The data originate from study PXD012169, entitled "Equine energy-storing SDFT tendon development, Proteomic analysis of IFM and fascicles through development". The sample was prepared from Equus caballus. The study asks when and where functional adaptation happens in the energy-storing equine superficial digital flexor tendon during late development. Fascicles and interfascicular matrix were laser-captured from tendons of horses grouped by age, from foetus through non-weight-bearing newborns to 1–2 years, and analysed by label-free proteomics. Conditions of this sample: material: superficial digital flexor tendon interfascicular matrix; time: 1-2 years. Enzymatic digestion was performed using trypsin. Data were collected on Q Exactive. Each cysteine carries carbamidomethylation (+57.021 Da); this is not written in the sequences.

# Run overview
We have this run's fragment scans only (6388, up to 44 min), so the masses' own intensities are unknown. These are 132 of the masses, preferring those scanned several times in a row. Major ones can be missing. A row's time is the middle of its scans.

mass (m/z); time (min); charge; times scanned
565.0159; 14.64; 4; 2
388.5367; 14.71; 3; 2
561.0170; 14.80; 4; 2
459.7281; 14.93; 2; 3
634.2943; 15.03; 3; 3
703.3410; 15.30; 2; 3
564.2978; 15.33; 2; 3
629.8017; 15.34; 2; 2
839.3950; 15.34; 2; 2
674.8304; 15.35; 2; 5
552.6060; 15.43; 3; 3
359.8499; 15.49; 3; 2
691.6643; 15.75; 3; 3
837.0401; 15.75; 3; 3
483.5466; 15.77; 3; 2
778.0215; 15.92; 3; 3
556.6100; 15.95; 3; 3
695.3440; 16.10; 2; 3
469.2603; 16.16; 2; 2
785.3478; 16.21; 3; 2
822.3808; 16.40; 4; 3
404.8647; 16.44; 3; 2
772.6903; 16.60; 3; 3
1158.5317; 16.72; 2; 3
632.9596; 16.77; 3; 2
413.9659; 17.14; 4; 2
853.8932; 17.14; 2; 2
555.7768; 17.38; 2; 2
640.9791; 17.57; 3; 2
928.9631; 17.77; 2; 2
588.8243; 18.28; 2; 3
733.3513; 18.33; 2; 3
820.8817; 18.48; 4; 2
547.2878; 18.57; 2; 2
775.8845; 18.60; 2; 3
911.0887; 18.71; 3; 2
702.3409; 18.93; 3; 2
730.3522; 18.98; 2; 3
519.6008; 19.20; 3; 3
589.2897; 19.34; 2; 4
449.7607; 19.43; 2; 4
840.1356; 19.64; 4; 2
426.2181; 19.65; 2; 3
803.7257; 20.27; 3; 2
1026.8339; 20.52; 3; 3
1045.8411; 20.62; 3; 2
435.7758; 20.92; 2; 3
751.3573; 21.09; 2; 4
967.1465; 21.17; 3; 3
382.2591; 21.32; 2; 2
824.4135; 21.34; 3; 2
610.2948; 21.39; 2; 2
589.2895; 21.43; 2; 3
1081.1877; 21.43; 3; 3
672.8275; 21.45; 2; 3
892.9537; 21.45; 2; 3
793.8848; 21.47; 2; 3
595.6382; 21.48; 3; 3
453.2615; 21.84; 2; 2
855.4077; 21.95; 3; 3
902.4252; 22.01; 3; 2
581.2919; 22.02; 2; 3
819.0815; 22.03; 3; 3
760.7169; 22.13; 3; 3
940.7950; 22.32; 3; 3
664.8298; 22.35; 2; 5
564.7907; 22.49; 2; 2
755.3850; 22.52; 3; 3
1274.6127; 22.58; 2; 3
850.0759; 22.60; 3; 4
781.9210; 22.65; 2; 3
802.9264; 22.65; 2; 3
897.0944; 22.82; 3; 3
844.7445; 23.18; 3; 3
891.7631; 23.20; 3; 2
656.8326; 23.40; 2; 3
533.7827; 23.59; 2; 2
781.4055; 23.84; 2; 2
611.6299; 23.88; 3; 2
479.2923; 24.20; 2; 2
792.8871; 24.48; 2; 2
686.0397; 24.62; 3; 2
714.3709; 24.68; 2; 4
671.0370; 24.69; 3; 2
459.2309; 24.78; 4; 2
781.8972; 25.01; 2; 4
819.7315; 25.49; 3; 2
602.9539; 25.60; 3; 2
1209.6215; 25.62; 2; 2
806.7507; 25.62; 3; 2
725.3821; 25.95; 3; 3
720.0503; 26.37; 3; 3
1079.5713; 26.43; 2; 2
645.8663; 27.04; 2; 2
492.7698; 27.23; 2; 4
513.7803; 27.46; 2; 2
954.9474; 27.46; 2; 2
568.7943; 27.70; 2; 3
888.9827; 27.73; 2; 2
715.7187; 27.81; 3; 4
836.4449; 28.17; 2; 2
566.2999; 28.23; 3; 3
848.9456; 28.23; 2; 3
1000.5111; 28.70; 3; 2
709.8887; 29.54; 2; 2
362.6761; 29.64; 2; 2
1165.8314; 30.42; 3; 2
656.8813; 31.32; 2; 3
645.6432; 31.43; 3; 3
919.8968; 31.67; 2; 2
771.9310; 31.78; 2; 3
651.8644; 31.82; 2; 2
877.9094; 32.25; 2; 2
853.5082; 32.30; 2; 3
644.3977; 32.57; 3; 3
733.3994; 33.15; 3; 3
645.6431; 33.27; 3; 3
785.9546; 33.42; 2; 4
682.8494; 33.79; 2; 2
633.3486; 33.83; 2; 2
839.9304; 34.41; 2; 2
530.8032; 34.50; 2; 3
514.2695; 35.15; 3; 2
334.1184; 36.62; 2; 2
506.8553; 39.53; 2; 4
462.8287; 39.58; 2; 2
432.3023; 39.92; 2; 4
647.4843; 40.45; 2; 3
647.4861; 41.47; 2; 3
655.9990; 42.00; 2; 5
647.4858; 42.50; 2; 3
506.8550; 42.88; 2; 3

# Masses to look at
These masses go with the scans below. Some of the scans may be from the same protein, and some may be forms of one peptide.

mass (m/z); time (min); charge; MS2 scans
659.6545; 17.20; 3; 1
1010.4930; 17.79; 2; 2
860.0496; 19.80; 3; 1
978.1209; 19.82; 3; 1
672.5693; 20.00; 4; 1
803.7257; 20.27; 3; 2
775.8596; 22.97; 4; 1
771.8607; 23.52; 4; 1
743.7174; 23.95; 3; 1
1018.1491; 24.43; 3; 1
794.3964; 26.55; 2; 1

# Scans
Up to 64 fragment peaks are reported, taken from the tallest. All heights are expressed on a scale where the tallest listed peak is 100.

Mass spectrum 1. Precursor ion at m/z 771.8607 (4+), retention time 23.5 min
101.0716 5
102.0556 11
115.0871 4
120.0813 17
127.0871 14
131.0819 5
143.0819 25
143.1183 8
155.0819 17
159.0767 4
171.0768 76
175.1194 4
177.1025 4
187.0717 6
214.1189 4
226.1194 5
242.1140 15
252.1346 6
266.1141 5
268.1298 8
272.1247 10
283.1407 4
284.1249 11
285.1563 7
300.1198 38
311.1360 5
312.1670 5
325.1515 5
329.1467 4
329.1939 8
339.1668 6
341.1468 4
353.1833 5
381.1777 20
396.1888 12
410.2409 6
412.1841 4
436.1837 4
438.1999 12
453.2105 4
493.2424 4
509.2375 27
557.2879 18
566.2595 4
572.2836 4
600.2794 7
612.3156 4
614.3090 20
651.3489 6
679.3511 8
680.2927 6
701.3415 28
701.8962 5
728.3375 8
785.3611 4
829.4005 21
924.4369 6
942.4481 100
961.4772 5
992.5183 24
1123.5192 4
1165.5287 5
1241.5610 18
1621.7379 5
Candidate: GLP[+15.9949]GPP[+15.9949]GAP[+15.9949]GPQGFQGPPGEP[+15.9949]GEP[+15.9949]GASGPMGPR
Reliability: 0.35
Protein: Collagen type I alpha 1 chain (COL1A1, A0A9L0RB71), if the peptide is right
Fragment ions:
101.0716 5 imm(Q)
102.0556 11 imm(E)
115.0871 4 unassigned
120.0813 17 imm(F)
127.0871 14 unassigned
131.0819 5 unassigned
143.0819 25 unassigned
143.1183 8 a2
155.0819 17 unassigned
159.0767 4 unassigned
171.0768 76 unassigned
175.1194 4 y1
177.1025 4 unassigned
187.0717 6 unassigned
214.1189 4 unassigned
226.1194 5 unassigned
242.1140 15 int(P[+15.9949]GA)
252.1346 6 int(GPP)
266.1141 5 int(PGE-H2O)
268.1298 8 int(P[+15.9949]GP)
272.1247 10 unassigned
283.1407 4 int(GPQ)
284.1249 11 int(PGE)
285.1563 7 unassigned
300.1198 38 int(GEP[+15.9949])
311.1360 5 unassigned
312.1670 5 y3-NH3
325.1515 5 int(GPP[+15.9949]G)
329.1467 4 int(P[+15.9949]GAS)
329.1939 8 y3
339.1668 6 int(PP[+15.9949]GA)
341.1468 4 unassigned
353.1833 5 unassigned
381.1777 20 int(P[+15.9949]GPP[+15.9949])
396.1888 12 int(P[+15.9949]GPQ)
410.2409 6 unassigned
412.1841 4 int(P[+15.9949]GAP[+15.9949]G)
436.1837 4 unassigned
438.1999 12 int(P[+15.9949]GPP[+15.9949]G)
453.2105 4 int(P[+15.9949]GPQG)
493.2424 4 unassigned
509.2375 27 int(P[+15.9949]GPP[+15.9949]GA)
557.2879 18 y5
566.2595 4 unassigned
572.2836 4 unassigned
600.2794 7 int(P[+15.9949]GPQGF)
612.3156 4 unassigned
614.3090 20 y6
651.3489 6 unassigned
679.3511 8 unassigned
680.2927 6 unassigned
701.3415 28 y7
701.8962 5 unassigned
728.3375 8 unassigned
785.3611 4 unassigned
829.4005 21 y9
924.4369 6 y10-H2O
942.4481 100 y10
961.4772 5 unassigned
992.5183 24 unassigned
1123.5192 4 unassigned
1165.5287 5 unassigned
1241.5610 18 y13
1621.7379 5 y17

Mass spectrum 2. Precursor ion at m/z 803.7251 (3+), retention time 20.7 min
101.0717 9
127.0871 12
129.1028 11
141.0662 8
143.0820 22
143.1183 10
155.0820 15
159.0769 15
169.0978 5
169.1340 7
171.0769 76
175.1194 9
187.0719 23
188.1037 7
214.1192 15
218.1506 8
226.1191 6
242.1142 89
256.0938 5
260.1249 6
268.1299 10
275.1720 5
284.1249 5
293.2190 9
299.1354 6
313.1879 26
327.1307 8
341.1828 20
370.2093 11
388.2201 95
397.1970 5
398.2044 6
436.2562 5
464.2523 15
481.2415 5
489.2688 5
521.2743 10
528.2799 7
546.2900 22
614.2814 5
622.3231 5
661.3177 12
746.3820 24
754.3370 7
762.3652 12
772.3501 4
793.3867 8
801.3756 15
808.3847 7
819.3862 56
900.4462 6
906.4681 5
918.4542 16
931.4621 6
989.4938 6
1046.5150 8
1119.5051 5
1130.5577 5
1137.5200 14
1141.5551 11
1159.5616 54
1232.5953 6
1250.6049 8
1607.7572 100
Candidate: GETGPP[+15.9949]GPVGSQGLP[+15.9949]GAVGTDGTP[+15.9949]GAK
Reliability: 0.65
Protein: Collagen type V alpha 2 chain (COL5A2, A0A9L0RVK7), if the peptide is right
Fragment ions:
101.0717 9 imm(Q)
127.0871 12 int(GP-CO)
129.1028 11 y1-H2O
141.0662 8 unassigned
143.0820 22 int(P[+15.9949]G-CO)
143.1183 10 unassigned
155.0820 15 int(GP)
159.0769 15 a2
169.0978 5 unassigned
169.1340 7 unassigned
171.0769 76 int(P[+15.9949]G)
175.1194 9 unassigned
187.0719 23 b2
188.1037 7 unassigned
214.1192 15 unassigned
218.1506 8 y2
226.1191 6 unassigned
242.1142 89 int(P[+15.9949]GA)
256.0938 5 unassigned
260.1249 6 a3
268.1299 10 int(GPP[+15.9949])
275.1720 5 y3
284.1249 5 unassigned
293.2190 9 unassigned
299.1354 6 unassigned
313.1879 26 unassigned
327.1307 8 b4-H2O
341.1828 20 int(PVGS)
370.2093 11 y4-H2O
388.2201 95 y4
397.1970 5 unassigned
398.2044 6 int(P[+15.9949]GAVG)
436.2562 5 unassigned
464.2523 15 int(PP[+15.9949]GPV)
481.2415 5 unassigned
489.2688 5 y5
521.2743 10 int(PP[+15.9949]GPVG)
528.2799 7 y6-H2O
546.2900 22 y6
614.2814 5 unassigned
622.3231 5 unassigned
661.3177 12 y7
746.3820 24 unassigned
754.3370 7 unassigned
762.3652 12 y8
772.3501 4 unassigned
793.3867 8 unassigned
801.3756 15 unassigned
808.3847 7 b9
819.3862 56 y9
900.4462 6 y10-H2O
906.4681 5 unassigned
918.4542 16 y10
931.4621 6 unassigned
989.4938 6 y11
1046.5150 8 y12
1119.5051 5 b13-H2O
1130.5577 5 unassigned
1137.5200 14 b13
1141.5551 11 y13-H2O
1159.5616 54 y13
1232.5953 6 b14-H2O
1250.6049 8 b14
1607.7572 100 unassigned

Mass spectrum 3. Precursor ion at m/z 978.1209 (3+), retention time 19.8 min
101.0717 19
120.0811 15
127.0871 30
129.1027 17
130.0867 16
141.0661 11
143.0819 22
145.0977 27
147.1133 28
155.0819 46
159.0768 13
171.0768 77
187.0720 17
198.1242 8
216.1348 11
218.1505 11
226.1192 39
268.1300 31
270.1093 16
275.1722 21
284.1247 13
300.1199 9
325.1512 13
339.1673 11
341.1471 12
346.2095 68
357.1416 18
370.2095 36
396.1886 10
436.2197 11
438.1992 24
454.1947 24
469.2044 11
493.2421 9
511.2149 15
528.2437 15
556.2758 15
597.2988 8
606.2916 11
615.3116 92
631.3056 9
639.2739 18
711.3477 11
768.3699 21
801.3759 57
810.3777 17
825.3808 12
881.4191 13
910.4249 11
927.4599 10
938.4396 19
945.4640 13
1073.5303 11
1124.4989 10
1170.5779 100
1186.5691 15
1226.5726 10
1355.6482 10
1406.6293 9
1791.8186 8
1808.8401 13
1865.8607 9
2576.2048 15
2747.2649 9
Candidate: not identified

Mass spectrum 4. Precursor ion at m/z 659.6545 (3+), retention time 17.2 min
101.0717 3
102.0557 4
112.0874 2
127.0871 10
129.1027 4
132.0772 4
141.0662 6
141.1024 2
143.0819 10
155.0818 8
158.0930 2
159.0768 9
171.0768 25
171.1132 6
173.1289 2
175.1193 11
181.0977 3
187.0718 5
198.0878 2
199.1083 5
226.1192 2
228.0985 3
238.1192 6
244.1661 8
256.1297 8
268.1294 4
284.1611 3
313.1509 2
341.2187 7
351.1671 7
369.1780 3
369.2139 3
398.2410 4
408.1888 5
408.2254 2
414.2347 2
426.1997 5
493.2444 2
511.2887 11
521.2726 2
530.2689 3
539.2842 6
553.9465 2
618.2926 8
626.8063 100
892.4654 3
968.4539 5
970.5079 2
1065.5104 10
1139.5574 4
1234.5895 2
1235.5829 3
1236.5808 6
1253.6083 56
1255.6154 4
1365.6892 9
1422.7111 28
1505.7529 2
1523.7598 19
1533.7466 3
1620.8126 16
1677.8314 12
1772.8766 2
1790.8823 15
Candidate: GEP[+15.9949]GPTGLP[+15.9949]GPP[+15.9949]GERGGP[+15.9949]GAR
Reliability: 0.70
Protein: Collagen type I alpha 1 chain (COL1A1, A0A9L0RB71), if the peptide is right
Fragment ions:
101.0717 3 unassigned
102.0557 4 imm(E)
112.0874 2 imm(R-NH3)
127.0871 10 int(GP-CO)
129.1027 4 unassigned
132.0772 4 unassigned
141.0662 6 unassigned
141.1024 2 unassigned
143.0819 10 int(P[+15.9949]G-CO)
155.0818 8 int(GP)
158.0930 2 y1-NH3
159.0768 9 a2
171.0768 25 int(P[+15.9949]G)
171.1132 6 int(GL)
173.1289 2 unassigned
175.1193 11 y1
181.0977 3 int(PT-H2O)
187.0718 5 b2
198.0878 2 unassigned
199.1083 5 int(PT)
226.1192 2 unassigned
228.0985 3 int(GGP[+15.9949])
238.1192 6 int(GPT-H2O)
244.1661 8 unassigned
256.1297 8 int(GPT)
268.1294 4 int(P[+15.9949]GP)
284.1611 3 int(GLP[+15.9949])
313.1509 2 int(GPTG)
341.2187 7 unassigned
351.1671 7 unassigned
369.1780 3 int(P[+15.9949]GPT)
369.2139 3 int(PTGL)
398.2410 4 unassigned
408.1888 5 unassigned
408.2254 2 unassigned
414.2347 2 unassigned
426.1997 5 int(P[+15.9949]GPTG)
493.2444 2 y10^2+
511.2887 11 unassigned
521.2726 2 unassigned
530.2689 3 y6
539.2842 6 int(P[+15.9949]GPTGL)
553.9465 2 unassigned
618.2926 8 y13-NH3^2+
626.8063 100 y13^2+
892.4654 3 unassigned
968.4539 5 y10-NH3
970.5079 2 unassigned
1065.5104 10 y11-NH3
1139.5574 4 y12
1234.5895 2 y13-H2O
1235.5829 3 y13-NH3
1236.5808 6 unassigned
1253.6083 56 unassigned
1255.6154 4 unassigned
1365.6892 9 y14
1422.7111 28 y15
1505.7529 2 y16-H2O
1523.7598 19 y16
1533.7466 3 unassigned
1620.8126 16 y17
1677.8314 12 y18
1772.8766 2 y19-H2O
1790.8823 15 y19

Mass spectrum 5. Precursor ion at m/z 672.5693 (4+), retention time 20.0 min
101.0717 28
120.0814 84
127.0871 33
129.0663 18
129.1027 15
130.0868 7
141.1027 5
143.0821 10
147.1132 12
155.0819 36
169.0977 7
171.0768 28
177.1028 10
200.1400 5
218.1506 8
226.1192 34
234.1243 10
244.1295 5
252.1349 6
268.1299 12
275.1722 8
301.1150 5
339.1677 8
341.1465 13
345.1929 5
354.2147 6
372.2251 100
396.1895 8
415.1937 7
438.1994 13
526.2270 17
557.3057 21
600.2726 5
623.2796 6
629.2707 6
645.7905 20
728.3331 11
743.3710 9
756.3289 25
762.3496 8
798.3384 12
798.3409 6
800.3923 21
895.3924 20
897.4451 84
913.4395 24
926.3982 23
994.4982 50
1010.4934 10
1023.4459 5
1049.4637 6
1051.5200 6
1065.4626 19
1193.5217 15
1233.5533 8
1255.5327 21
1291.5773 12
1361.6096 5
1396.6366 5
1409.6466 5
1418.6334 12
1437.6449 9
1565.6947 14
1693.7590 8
Candidate: GAP[+15.9949]GDRGEP[+15.9949]GPP[+15.9949]GPAGFAGPPGADGQPGAK
Reliability: 0.75
Protein: Collagen type I alpha 1 chain (COL1A1, A0A9L0RB71), if the peptide is right
Fragment ions:
101.0717 28 a2
120.0814 84 imm(F)
127.0871 33 int(GP-CO)
129.0663 18 b2
129.1027 15 y1-H2O
130.0868 7 y1-NH3
141.1027 5 int(PA-CO)
143.0821 10 int(P[+15.9949]G-CO)
147.1132 12 y1
155.0819 36 int(GP)
169.0977 7 int(PA)
171.0768 28 int(P[+15.9949]G)
177.1028 10 unassigned
200.1400 5 y2-H2O
218.1506 8 y2
226.1192 34 int(QP)
234.1243 10 unassigned
244.1295 5 unassigned
252.1349 6 int(GPP)
268.1299 12 int(P[+15.9949]GP)
275.1722 8 y3
301.1150 5 int(DGQ)
339.1677 8 int(P[+15.9949]GPA)
341.1465 13 int(PGAD)
345.1929 5 unassigned
354.2147 6 y4-H2O
372.2251 100 y4
396.1895 8 int(P[+15.9949]GPAG)
415.1937 7 unassigned
438.1994 13 int(P[+15.9949]GPP[+15.9949]G)
526.2270 17 int(PGADGQ)
557.3057 21 y6
600.2726 5 unassigned
623.2796 6 unassigned
629.2707 6 unassigned
645.7905 20 b14^2+
728.3331 11 a8
743.3710 9 y8
756.3289 25 b8
762.3496 8 unassigned
798.3384 12 unassigned
798.3409 6 unassigned
800.3923 21 y9
895.3924 20 unassigned
897.4451 84 y10
913.4395 24 unassigned
926.3982 23 b10
994.4982 50 y11
1010.4934 10 unassigned
1023.4459 5 b11
1049.4637 6 unassigned
1051.5200 6 y12
1065.4626 19 unassigned
1193.5217 15 b13
1233.5533 8 unassigned
1255.5327 21 unassigned
1291.5773 12 unassigned
1361.6096 5 b15
1396.6366 5 unassigned
1409.6466 5 unassigned
1418.6334 12 b16
1437.6449 9 unassigned
1565.6947 14 b17
1693.7590 8 b19

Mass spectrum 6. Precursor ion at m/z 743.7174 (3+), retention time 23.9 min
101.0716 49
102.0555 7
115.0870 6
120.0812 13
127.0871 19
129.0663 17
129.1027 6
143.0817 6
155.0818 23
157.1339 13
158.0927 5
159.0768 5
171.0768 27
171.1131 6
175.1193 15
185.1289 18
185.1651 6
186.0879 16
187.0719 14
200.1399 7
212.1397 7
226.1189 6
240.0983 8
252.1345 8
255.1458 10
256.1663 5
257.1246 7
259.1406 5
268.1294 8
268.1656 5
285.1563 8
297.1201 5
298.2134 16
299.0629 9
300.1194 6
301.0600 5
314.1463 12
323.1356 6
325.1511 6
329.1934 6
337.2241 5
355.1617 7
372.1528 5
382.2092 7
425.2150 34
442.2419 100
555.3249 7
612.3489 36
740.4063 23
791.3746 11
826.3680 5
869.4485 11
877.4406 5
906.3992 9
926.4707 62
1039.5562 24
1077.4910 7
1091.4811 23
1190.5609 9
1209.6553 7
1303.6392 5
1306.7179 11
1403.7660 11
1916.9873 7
Candidate: GAQGPP[+15.9949]GSTGPPGLIGEQGIP[+15.9949]GPR
Reliability: 0.70
Protein: Collagen alpha-3(VI) chain (COL6A3, A0A5F5PTP6), if the peptide is right
Fragment ions:
101.0716 49 a2
102.0555 7 imm(E)
115.0870 6 unassigned
120.0812 13 unassigned
127.0871 19 int(GP-CO)
129.0663 17 b2
129.1027 6 unassigned
143.0817 6 int(P[+15.9949]G-CO)
155.0818 23 int(GP)
157.1339 13 unassigned
158.0927 5 y1-NH3
159.0768 5 int(TG)
171.0768 27 int(P[+15.9949]G)
171.1131 6 int(GL)
175.1193 15 y1
185.1289 18 unassigned
185.1651 6 unassigned
186.0879 16 int(QG)
187.0719 14 int(GE)
200.1399 7 unassigned
212.1397 7 unassigned
226.1189 6 unassigned
240.0983 8 b3-NH3
252.1345 8 int(GPP)
255.1458 10 y2-NH3
256.1663 5 unassigned
257.1246 7 b3
259.1406 5 unassigned
268.1294 8 int(GPP[+15.9949])
268.1656 5 int(PGL)
285.1563 8 unassigned
297.1201 5 b4-NH3
298.2134 16 unassigned
299.0629 9 unassigned
300.1194 6 unassigned
301.0600 5 unassigned
314.1463 12 b4
323.1356 6 unassigned
325.1511 6 int(GPP[+15.9949]G)
329.1934 6 y3
337.2241 5 unassigned
355.1617 7 int(PP[+15.9949]GS)
372.1528 5 int(GEQG)
382.2092 7 unassigned
425.2150 34 y4-NH3
442.2419 100 y4
555.3249 7 y5
612.3489 36 y6
740.4063 23 y7
791.3746 11 unassigned
826.3680 5 b10
869.4485 11 y8
877.4406 5 unassigned
906.3992 9 b11-NH3
926.4707 62 y9
1039.5562 24 y10
1077.4910 7 b13
1091.4811 23 unassigned
1190.5609 9 unassigned
1209.6553 7 y12
1303.6392 5 unassigned
1306.7179 11 y13
1403.7660 11 y14
1916.9873 7 unassigned

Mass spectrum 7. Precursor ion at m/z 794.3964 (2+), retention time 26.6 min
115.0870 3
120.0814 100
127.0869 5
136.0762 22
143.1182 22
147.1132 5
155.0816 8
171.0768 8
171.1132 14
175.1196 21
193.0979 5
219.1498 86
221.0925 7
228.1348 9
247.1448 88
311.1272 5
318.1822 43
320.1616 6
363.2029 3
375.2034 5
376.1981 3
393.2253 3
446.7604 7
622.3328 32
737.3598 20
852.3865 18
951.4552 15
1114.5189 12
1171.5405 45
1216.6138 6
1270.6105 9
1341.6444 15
Candidate: FVAVGYVDDTQFAR
Reliability: 0.99
Protein: MHC class I antigen (Eqca-N, Q95479)
Fragment ions:
115.0870 3 unassigned
120.0814 100 imm(F)
127.0869 5 unassigned
136.0762 22 imm(Y)
143.1182 22 int(VA-CO)
147.1132 5 unassigned
155.0816 8 unassigned
171.0768 8 unassigned
171.1132 14 int(VA)
175.1196 21 y1
193.0979 5 int(GY-CO)
219.1498 86 a2
221.0925 7 int(GY)
228.1348 9 int(AVG)
247.1448 88 b2
311.1272 5 unassigned
318.1822 43 b3
320.1616 6 int(VGY)
363.2029 3 unassigned
375.2034 5 unassigned
376.1981 3 y3-NH3
393.2253 3 y3
446.7604 7 unassigned
622.3328 32 y5
737.3598 20 y6
852.3865 18 y7
951.4552 15 y8
1114.5189 12 y9
1171.5405 45 y10
1216.6138 6 unassigned
1270.6105 9 y11
1341.6444 15 y12

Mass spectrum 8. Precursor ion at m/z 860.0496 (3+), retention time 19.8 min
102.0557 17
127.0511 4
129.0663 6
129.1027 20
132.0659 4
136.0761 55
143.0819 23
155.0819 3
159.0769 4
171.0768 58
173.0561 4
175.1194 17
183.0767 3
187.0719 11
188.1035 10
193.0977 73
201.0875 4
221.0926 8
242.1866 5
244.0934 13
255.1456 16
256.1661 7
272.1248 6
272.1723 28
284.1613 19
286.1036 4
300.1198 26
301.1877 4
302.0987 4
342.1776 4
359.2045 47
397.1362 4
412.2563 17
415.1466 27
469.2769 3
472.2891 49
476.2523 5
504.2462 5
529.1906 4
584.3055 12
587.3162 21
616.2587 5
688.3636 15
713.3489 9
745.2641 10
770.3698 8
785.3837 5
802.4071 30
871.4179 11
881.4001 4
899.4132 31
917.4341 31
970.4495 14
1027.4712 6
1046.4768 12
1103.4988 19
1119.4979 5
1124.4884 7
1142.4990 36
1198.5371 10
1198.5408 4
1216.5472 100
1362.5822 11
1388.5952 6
Candidate: GYP[+15.9949]GLKGDEGEAGDP[+15.9949]GEDNTDISPR
Reliability: 0.70
Protein: Collagen alpha-1(VI) chain (COL6A1, A0A3Q2KM06), if the peptide is right
Fragment ions:
102.0557 17 imm(E)
127.0511 4 unassigned
129.0663 6 int(AG)
129.1027 20 unassigned
132.0659 4 unassigned
136.0761 55 imm(Y)
143.0819 23 int(P[+15.9949]G-CO)
155.0819 3 unassigned
159.0769 4 int(EG-CO)
171.0768 58 int(P[+15.9949]G)
173.0561 4 int(GD)
175.1194 17 y1
183.0767 3 int(EA-H2O)
187.0719 11 int(EG)
188.1035 10 unassigned
193.0977 73 a2
201.0875 4 int(EA)
221.0926 8 b2
242.1866 5 int(LK)
244.0934 13 int(AGD)
255.1456 16 y2-NH3
256.1661 7 unassigned
272.1248 6 unassigned
272.1723 28 y2
284.1613 19 int(P[+15.9949]GL)
286.1036 4 int(GDP[+15.9949])
300.1198 26 int(P[+15.9949]GE)
301.1877 4 unassigned
302.0987 4 int(GDE)
342.1776 4 y3-NH3
359.2045 47 y3
397.1362 4 unassigned
412.2563 17 int(P[+15.9949]GLK)
415.1466 27 int(DP[+15.9949]GE)
469.2769 3 int(P[+15.9949]GLKG)
472.2891 49 y4
476.2523 5 a5
504.2462 5 b5
529.1906 4 int(P[+15.9949]GEDN)
584.3055 12 int(P[+15.9949]GLKGD)
587.3162 21 y5
616.2587 5 unassigned
688.3636 15 y6
713.3489 9 unassigned
745.2641 10 unassigned
770.3698 8 unassigned
785.3837 5 y7-NH3
802.4071 30 y7
871.4179 11 unassigned
881.4001 4 unassigned
899.4132 31 unassigned
917.4341 31 y8
970.4495 14 unassigned
1027.4712 6 unassigned
1046.4768 12 y9
1103.4988 19 y10
1119.4979 5 b11
1124.4884 7 unassigned
1142.4990 36 unassigned
1198.5371 10 y11-H2O
1198.5408 4 unassigned
1216.5472 100 y11
1362.5822 11 b14
1388.5952 6 y13

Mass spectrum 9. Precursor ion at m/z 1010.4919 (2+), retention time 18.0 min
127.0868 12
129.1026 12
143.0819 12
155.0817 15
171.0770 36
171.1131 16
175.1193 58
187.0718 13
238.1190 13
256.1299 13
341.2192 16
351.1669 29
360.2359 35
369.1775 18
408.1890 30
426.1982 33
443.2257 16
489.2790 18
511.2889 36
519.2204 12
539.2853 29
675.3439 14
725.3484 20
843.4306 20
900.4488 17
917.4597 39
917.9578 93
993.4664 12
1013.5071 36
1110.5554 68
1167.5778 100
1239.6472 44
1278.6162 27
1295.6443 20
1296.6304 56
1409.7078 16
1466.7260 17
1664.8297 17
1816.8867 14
Candidate: GEP[+15.9949]GPTGIQGPP[+15.9949]GPAGEEGKR
Reliability: 0.70
Protein: Collagen type I alpha 1 chain (COL1A1, A0A9L0RB71), if the peptide is right
Fragment ions:
127.0868 12 int(GP-CO)
129.1026 12 unassigned
143.0819 12 int(P[+15.9949]G-CO)
155.0817 15 int(GP)
171.0770 36 int(P[+15.9949]G)
171.1131 16 int(GI)
175.1193 58 y1
187.0718 13 b2
238.1190 13 int(GPT-H2O)
256.1299 13 int(GPT)
341.2192 16 unassigned
351.1669 29 unassigned
360.2359 35 y3
369.1775 18 int(P[+15.9949]GPT)
408.1890 30 unassigned
426.1982 33 int(P[+15.9949]GPTG)
443.2257 16 unassigned
489.2790 18 y4
511.2889 36 unassigned
519.2204 12 unassigned
539.2853 29 int(P[+15.9949]GPTGI)
675.3439 14 y6
725.3484 20 b8
843.4306 20 y8
900.4488 17 y9
917.4597 39 y19^2+
917.9578 93 unassigned
993.4664 12 unassigned
1013.5071 36 y10
1110.5554 68 y11
1167.5778 100 y12
1239.6472 44 unassigned
1278.6162 27 y13-NH3
1295.6443 20 y13
1296.6304 56 unassigned
1409.7078 16 unassigned
1466.7260 17 unassigned
1664.8297 17 unassigned
1816.8867 14 y19-NH3

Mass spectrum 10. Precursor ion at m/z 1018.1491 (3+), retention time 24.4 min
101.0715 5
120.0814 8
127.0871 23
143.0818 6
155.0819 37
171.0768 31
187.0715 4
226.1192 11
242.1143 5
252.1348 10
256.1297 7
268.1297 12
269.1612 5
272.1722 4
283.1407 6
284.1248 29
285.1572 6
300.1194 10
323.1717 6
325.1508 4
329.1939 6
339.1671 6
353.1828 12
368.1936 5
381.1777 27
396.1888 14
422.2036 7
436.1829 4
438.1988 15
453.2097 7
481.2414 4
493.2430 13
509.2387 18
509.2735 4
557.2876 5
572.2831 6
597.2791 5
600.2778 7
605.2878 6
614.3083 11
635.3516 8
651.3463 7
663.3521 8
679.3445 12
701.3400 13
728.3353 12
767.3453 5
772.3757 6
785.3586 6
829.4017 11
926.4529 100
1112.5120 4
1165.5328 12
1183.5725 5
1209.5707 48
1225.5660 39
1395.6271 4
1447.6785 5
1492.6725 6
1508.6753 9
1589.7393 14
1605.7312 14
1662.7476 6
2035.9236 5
Candidate: GLP[+15.9949]GPP[+15.9949]GAPGPQGFQGPP[+15.9949]GEPGEPGASGPMGPR
Reliability: 0.20
Could also be: GLP[+15.9949]GPPGAP[+15.9949]GPQGFQGPP[+15.9949]GEPGEPGASGPMGPR, 0.15
Too few site-determining ions to place the modification firmly.
Protein: Collagen type I alpha 1 chain (COL1A1, A0A9L0RB71), if the peptide is right
Fragment ions for the leading candidate:
101.0715 5 imm(Q)
120.0814 8 imm(F)
127.0871 23 unassigned
143.0818 6 unassigned
155.0819 37 unassigned
171.0768 31 unassigned
187.0715 4 unassigned
226.1192 11 int(GAP)
242.1143 5 int(P[+15.9949]GA)
252.1348 10 int(PGP)
256.1297 7 unassigned
268.1297 12 int(P[+15.9949]GP)
269.1612 5 unassigned
272.1722 4 y2
283.1407 6 int(GPQ)
284.1248 29 int(GEP)
285.1572 6 unassigned
300.1194 10 int(P[+15.9949]GE)
323.1717 6 b4-H2O
325.1508 4 int(GPP[+15.9949]G)
329.1939 6 y3
339.1671 6 int(PP[+15.9949]GA)
353.1828 12 unassigned
368.1936 5 unassigned
381.1777 27 int(P[+15.9949]GPP[+15.9949])
396.1888 14 int(QGPP[+15.9949])
422.2036 7 unassigned
436.1829 4 unassigned
438.1988 15 int(P[+15.9949]GPP[+15.9949]G)
453.2097 7 unassigned
481.2414 4 unassigned
493.2430 13 int(PP[+15.9949]GAPG)
509.2387 18 int(P[+15.9949]GPP[+15.9949]GA)
509.2735 4 unassigned
557.2876 5 y5
572.2831 6 unassigned
597.2791 5 y6-NH3
600.2778 7 unassigned
605.2878 6 y13^2+
614.3083 11 y6
635.3516 8 unassigned
651.3463 7 a8
663.3521 8 unassigned
679.3445 12 b8
701.3400 13 y7
728.3353 12 unassigned
767.3453 5 unassigned
772.3757 6 y8
785.3586 6 unassigned
829.4017 11 y9
926.4529 100 y10
1112.5120 4 y12
1165.5328 12 unassigned
1183.5725 5 unassigned
1209.5707 48 y13
1225.5660 39 unassigned
1395.6271 4 y15
1447.6785 5 b16
1492.6725 6 unassigned
1508.6753 9 y16
1589.7393 14 unassigned
1605.7312 14 y17
1662.7476 6 y18
2035.9236 5 unassigned

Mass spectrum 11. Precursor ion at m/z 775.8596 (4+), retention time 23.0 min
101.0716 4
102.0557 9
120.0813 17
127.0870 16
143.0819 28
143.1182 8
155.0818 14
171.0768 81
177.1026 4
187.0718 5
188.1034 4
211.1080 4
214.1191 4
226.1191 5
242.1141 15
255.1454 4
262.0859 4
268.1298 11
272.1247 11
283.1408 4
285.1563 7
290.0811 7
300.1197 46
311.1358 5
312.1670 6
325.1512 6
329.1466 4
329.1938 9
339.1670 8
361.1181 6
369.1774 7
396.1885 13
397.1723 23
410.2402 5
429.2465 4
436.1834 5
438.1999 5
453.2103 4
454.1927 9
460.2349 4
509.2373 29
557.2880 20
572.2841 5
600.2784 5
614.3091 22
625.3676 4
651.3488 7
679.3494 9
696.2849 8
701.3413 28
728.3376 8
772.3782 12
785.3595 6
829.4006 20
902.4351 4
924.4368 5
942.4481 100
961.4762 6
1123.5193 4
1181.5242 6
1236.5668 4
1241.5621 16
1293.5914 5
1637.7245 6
Candidate: GLP[+15.9949]GPP[+15.9949]GAP[+15.9949]GPQGFQGPP[+15.9949]GEP[+15.9949]GEP[+15.9949]GASGPMGPR
Reliability: 0.30
Protein: Collagen type I alpha 1 chain (COL1A1, A0A9L0RB71), if the peptide is right
Fragment ions:
101.0716 4 imm(Q)
102.0557 9 imm(E)
120.0813 17 imm(F)
127.0870 16 unassigned
143.0819 28 unassigned
143.1182 8 a2
155.0818 14 unassigned
171.0768 81 unassigned
177.1026 4 unassigned
187.0718 5 unassigned
188.1034 4 unassigned
211.1080 4 unassigned
214.1191 4 unassigned
226.1191 5 unassigned
242.1141 15 int(P[+15.9949]GA)
255.1454 4 y2-NH3
262.0859 4 unassigned
268.1298 11 int(P[+15.9949]GP)
272.1247 11 unassigned
283.1408 4 int(GPQ)
285.1563 7 unassigned
290.0811 7 unassigned
300.1197 46 int(P[+15.9949]GE)
311.1358 5 unassigned
312.1670 6 y3-NH3
325.1512 6 int(GPP[+15.9949]G)
329.1466 4 int(P[+15.9949]GAS)
329.1938 9 y3
339.1670 8 int(PP[+15.9949]GA)
361.1181 6 unassigned
369.1774 7 unassigned
396.1885 13 int(P[+15.9949]GPQ)
397.1723 23 int(PP[+15.9949]GE)
410.2402 5 unassigned
429.2465 4 unassigned
436.1834 5 unassigned
438.1999 5 int(P[+15.9949]GPP[+15.9949]G)
453.2103 4 int(P[+15.9949]GPQG)
454.1927 9 unassigned
460.2349 4 y4
509.2373 29 int(P[+15.9949]GPP[+15.9949]GA)
557.2880 20 y5
572.2841 5 unassigned
600.2784 5 int(P[+15.9949]GPQGF)
614.3091 22 y6
625.3676 4 unassigned
651.3488 7 unassigned
679.3494 9 unassigned
696.2849 8 unassigned
701.3413 28 y7
728.3376 8 unassigned
772.3782 12 y8
785.3595 6 unassigned
829.4006 20 y9
902.4351 4 unassigned
924.4368 5 y10-H2O
942.4481 100 y10
961.4762 6 unassigned
1123.5193 4 unassigned
1181.5242 6 unassigned
1236.5668 4 unassigned
1241.5621 16 y13
1293.5914 5 unassigned
1637.7245 6 y17

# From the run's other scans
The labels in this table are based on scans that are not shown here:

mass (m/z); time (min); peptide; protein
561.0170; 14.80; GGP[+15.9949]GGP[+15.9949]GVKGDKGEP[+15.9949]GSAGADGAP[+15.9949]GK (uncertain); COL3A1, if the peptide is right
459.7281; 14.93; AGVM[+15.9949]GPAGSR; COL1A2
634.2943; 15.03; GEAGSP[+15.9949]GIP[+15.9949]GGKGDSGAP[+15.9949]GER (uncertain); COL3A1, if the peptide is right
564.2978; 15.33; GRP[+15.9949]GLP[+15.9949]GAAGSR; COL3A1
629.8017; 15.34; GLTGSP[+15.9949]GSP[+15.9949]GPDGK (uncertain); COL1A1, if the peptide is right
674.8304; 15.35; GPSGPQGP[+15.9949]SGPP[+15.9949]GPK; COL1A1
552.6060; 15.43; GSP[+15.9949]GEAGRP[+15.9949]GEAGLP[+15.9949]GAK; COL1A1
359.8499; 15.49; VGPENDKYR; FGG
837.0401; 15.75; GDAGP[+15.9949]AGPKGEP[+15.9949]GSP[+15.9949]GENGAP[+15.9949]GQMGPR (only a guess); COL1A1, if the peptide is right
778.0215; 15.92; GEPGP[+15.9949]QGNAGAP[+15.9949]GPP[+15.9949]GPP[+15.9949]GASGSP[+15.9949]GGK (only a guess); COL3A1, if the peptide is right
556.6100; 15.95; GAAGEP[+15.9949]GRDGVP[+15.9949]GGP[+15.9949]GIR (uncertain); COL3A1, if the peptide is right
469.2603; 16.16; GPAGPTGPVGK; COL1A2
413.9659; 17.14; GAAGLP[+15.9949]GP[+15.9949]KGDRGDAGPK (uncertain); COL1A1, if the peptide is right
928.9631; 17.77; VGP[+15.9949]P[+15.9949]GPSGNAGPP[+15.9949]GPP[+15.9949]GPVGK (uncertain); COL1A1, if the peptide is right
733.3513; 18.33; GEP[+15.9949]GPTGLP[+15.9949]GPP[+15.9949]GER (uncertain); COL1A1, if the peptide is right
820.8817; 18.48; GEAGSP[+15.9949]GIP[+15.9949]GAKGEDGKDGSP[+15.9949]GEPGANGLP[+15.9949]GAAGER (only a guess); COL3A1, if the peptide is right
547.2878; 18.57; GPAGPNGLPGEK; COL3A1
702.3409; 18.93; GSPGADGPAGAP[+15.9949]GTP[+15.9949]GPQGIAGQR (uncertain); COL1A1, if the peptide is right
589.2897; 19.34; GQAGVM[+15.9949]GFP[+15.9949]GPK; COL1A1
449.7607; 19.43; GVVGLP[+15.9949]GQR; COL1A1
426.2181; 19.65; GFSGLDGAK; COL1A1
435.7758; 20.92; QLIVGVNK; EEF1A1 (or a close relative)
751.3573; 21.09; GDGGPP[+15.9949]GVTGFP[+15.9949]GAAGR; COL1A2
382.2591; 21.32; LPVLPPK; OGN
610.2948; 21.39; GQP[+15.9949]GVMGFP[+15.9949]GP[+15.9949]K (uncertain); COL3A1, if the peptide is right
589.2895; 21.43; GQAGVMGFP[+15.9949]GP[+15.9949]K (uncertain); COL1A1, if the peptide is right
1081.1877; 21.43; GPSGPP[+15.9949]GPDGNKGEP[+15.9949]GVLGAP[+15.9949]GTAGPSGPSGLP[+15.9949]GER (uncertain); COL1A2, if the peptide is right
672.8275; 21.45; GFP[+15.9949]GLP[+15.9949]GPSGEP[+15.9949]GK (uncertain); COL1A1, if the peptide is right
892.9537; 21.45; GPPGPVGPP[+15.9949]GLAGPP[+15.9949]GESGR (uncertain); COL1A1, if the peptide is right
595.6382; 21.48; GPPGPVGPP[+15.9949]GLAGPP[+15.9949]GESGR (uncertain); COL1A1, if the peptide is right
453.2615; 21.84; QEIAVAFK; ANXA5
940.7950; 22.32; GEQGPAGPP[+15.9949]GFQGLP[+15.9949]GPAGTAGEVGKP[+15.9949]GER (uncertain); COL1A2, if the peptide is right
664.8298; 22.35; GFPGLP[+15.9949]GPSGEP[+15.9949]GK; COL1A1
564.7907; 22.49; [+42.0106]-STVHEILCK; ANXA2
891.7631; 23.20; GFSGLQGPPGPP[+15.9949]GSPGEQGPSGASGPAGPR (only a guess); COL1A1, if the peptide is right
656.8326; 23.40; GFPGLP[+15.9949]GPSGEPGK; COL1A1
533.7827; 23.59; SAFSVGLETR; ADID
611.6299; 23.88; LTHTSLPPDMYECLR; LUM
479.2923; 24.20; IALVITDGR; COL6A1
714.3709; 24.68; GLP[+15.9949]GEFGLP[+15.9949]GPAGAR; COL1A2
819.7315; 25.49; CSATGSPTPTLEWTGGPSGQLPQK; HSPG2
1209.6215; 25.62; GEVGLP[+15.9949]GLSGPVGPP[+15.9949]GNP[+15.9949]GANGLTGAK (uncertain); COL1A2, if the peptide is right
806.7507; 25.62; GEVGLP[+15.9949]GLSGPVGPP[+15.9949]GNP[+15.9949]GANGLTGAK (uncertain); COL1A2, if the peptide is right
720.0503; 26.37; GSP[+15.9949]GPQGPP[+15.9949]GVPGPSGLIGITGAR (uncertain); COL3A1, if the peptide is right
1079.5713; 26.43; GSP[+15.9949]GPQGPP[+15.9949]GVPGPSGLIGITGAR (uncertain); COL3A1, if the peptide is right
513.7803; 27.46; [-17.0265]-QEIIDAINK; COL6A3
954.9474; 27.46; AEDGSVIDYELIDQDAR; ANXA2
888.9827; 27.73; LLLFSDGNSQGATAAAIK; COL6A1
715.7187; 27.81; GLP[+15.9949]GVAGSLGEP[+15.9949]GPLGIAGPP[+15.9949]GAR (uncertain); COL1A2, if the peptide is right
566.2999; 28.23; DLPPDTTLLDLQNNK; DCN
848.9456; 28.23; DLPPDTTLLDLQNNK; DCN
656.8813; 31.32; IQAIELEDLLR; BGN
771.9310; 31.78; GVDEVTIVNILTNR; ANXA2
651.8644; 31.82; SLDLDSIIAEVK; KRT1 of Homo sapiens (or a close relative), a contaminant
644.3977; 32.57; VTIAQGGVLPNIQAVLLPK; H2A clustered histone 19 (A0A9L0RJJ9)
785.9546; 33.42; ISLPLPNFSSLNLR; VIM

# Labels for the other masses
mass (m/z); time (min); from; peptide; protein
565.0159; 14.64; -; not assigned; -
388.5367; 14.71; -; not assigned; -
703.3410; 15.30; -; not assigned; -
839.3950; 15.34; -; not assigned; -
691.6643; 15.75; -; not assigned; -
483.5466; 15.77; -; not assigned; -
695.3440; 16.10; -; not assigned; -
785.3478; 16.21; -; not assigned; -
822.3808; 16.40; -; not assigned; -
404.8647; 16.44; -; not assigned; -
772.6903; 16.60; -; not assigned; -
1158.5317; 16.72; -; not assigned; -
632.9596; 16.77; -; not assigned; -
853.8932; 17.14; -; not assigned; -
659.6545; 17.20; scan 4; GEP[+15.9949]GPTGLP[+15.9949]GPP[+15.9949]GERGGP[+15.9949]GAR (uncertain); COL1A1, if the peptide is right
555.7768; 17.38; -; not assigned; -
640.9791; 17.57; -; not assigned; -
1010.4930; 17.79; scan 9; GEP[+15.9949]GPTGIQGPP[+15.9949]GPAGEEGKR (uncertain); COL1A1, if the peptide is right
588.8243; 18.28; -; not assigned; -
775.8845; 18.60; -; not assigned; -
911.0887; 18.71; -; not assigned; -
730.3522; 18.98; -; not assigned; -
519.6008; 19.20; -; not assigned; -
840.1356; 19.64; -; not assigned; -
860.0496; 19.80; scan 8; GYP[+15.9949]GLKGDEGEAGDP[+15.9949]GEDNTDISPR (uncertain); COL6A1, if the peptide is right
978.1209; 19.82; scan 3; not assigned; -
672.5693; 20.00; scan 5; GAP[+15.9949]GDRGEP[+15.9949]GPP[+15.9949]GPAGFAGPPGADGQPGAK (uncertain); COL1A1, if the peptide is right
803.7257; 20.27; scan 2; GETGPP[+15.9949]GPVGSQGLP[+15.9949]GAVGTDGTP[+15.9949]GAK (uncertain); COL5A2, if the peptide is right
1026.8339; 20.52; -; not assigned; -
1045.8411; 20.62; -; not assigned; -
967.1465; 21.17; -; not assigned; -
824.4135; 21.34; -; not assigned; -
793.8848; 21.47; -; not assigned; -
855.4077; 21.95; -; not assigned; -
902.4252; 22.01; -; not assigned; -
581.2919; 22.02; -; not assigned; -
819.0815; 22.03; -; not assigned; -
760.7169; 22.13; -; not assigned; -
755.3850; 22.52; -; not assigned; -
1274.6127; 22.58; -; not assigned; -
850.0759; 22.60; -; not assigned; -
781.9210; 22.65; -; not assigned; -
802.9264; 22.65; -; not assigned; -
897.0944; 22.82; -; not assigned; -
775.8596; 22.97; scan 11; GLP[+15.9949]GPP[+15.9949]GAP[+15.9949]GPQGFQGPP[+15.9949]GEP[+15.9949]GEP[+15.9949]GASGPMGPR (only a guess); COL1A1, if the peptide is right
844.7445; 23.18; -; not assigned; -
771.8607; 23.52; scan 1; GLP[+15.9949]GPP[+15.9949]GAP[+15.9949]GPQGFQGPPGEP[+15.9949]GEP[+15.9949]GASGPMGPR (only a guess); COL1A1, if the peptide is right
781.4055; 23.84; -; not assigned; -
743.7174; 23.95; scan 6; GAQGPP[+15.9949]GSTGPPGLIGEQGIP[+15.9949]GPR (uncertain); COL6A3, if the peptide is right
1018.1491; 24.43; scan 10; GLP[+15.9949]GPP[+15.9949]GAPGPQGFQGPP[+15.9949]GEPGEPGASGPMGPR (only a guess); COL1A1, if the peptide is right
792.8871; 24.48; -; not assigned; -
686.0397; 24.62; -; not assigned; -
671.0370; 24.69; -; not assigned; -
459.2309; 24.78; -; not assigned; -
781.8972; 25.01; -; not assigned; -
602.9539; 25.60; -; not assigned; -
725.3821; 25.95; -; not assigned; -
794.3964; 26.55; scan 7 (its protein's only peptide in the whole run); FVAVGYVDDTQFAR; Eqca-N (rests on one peptide)
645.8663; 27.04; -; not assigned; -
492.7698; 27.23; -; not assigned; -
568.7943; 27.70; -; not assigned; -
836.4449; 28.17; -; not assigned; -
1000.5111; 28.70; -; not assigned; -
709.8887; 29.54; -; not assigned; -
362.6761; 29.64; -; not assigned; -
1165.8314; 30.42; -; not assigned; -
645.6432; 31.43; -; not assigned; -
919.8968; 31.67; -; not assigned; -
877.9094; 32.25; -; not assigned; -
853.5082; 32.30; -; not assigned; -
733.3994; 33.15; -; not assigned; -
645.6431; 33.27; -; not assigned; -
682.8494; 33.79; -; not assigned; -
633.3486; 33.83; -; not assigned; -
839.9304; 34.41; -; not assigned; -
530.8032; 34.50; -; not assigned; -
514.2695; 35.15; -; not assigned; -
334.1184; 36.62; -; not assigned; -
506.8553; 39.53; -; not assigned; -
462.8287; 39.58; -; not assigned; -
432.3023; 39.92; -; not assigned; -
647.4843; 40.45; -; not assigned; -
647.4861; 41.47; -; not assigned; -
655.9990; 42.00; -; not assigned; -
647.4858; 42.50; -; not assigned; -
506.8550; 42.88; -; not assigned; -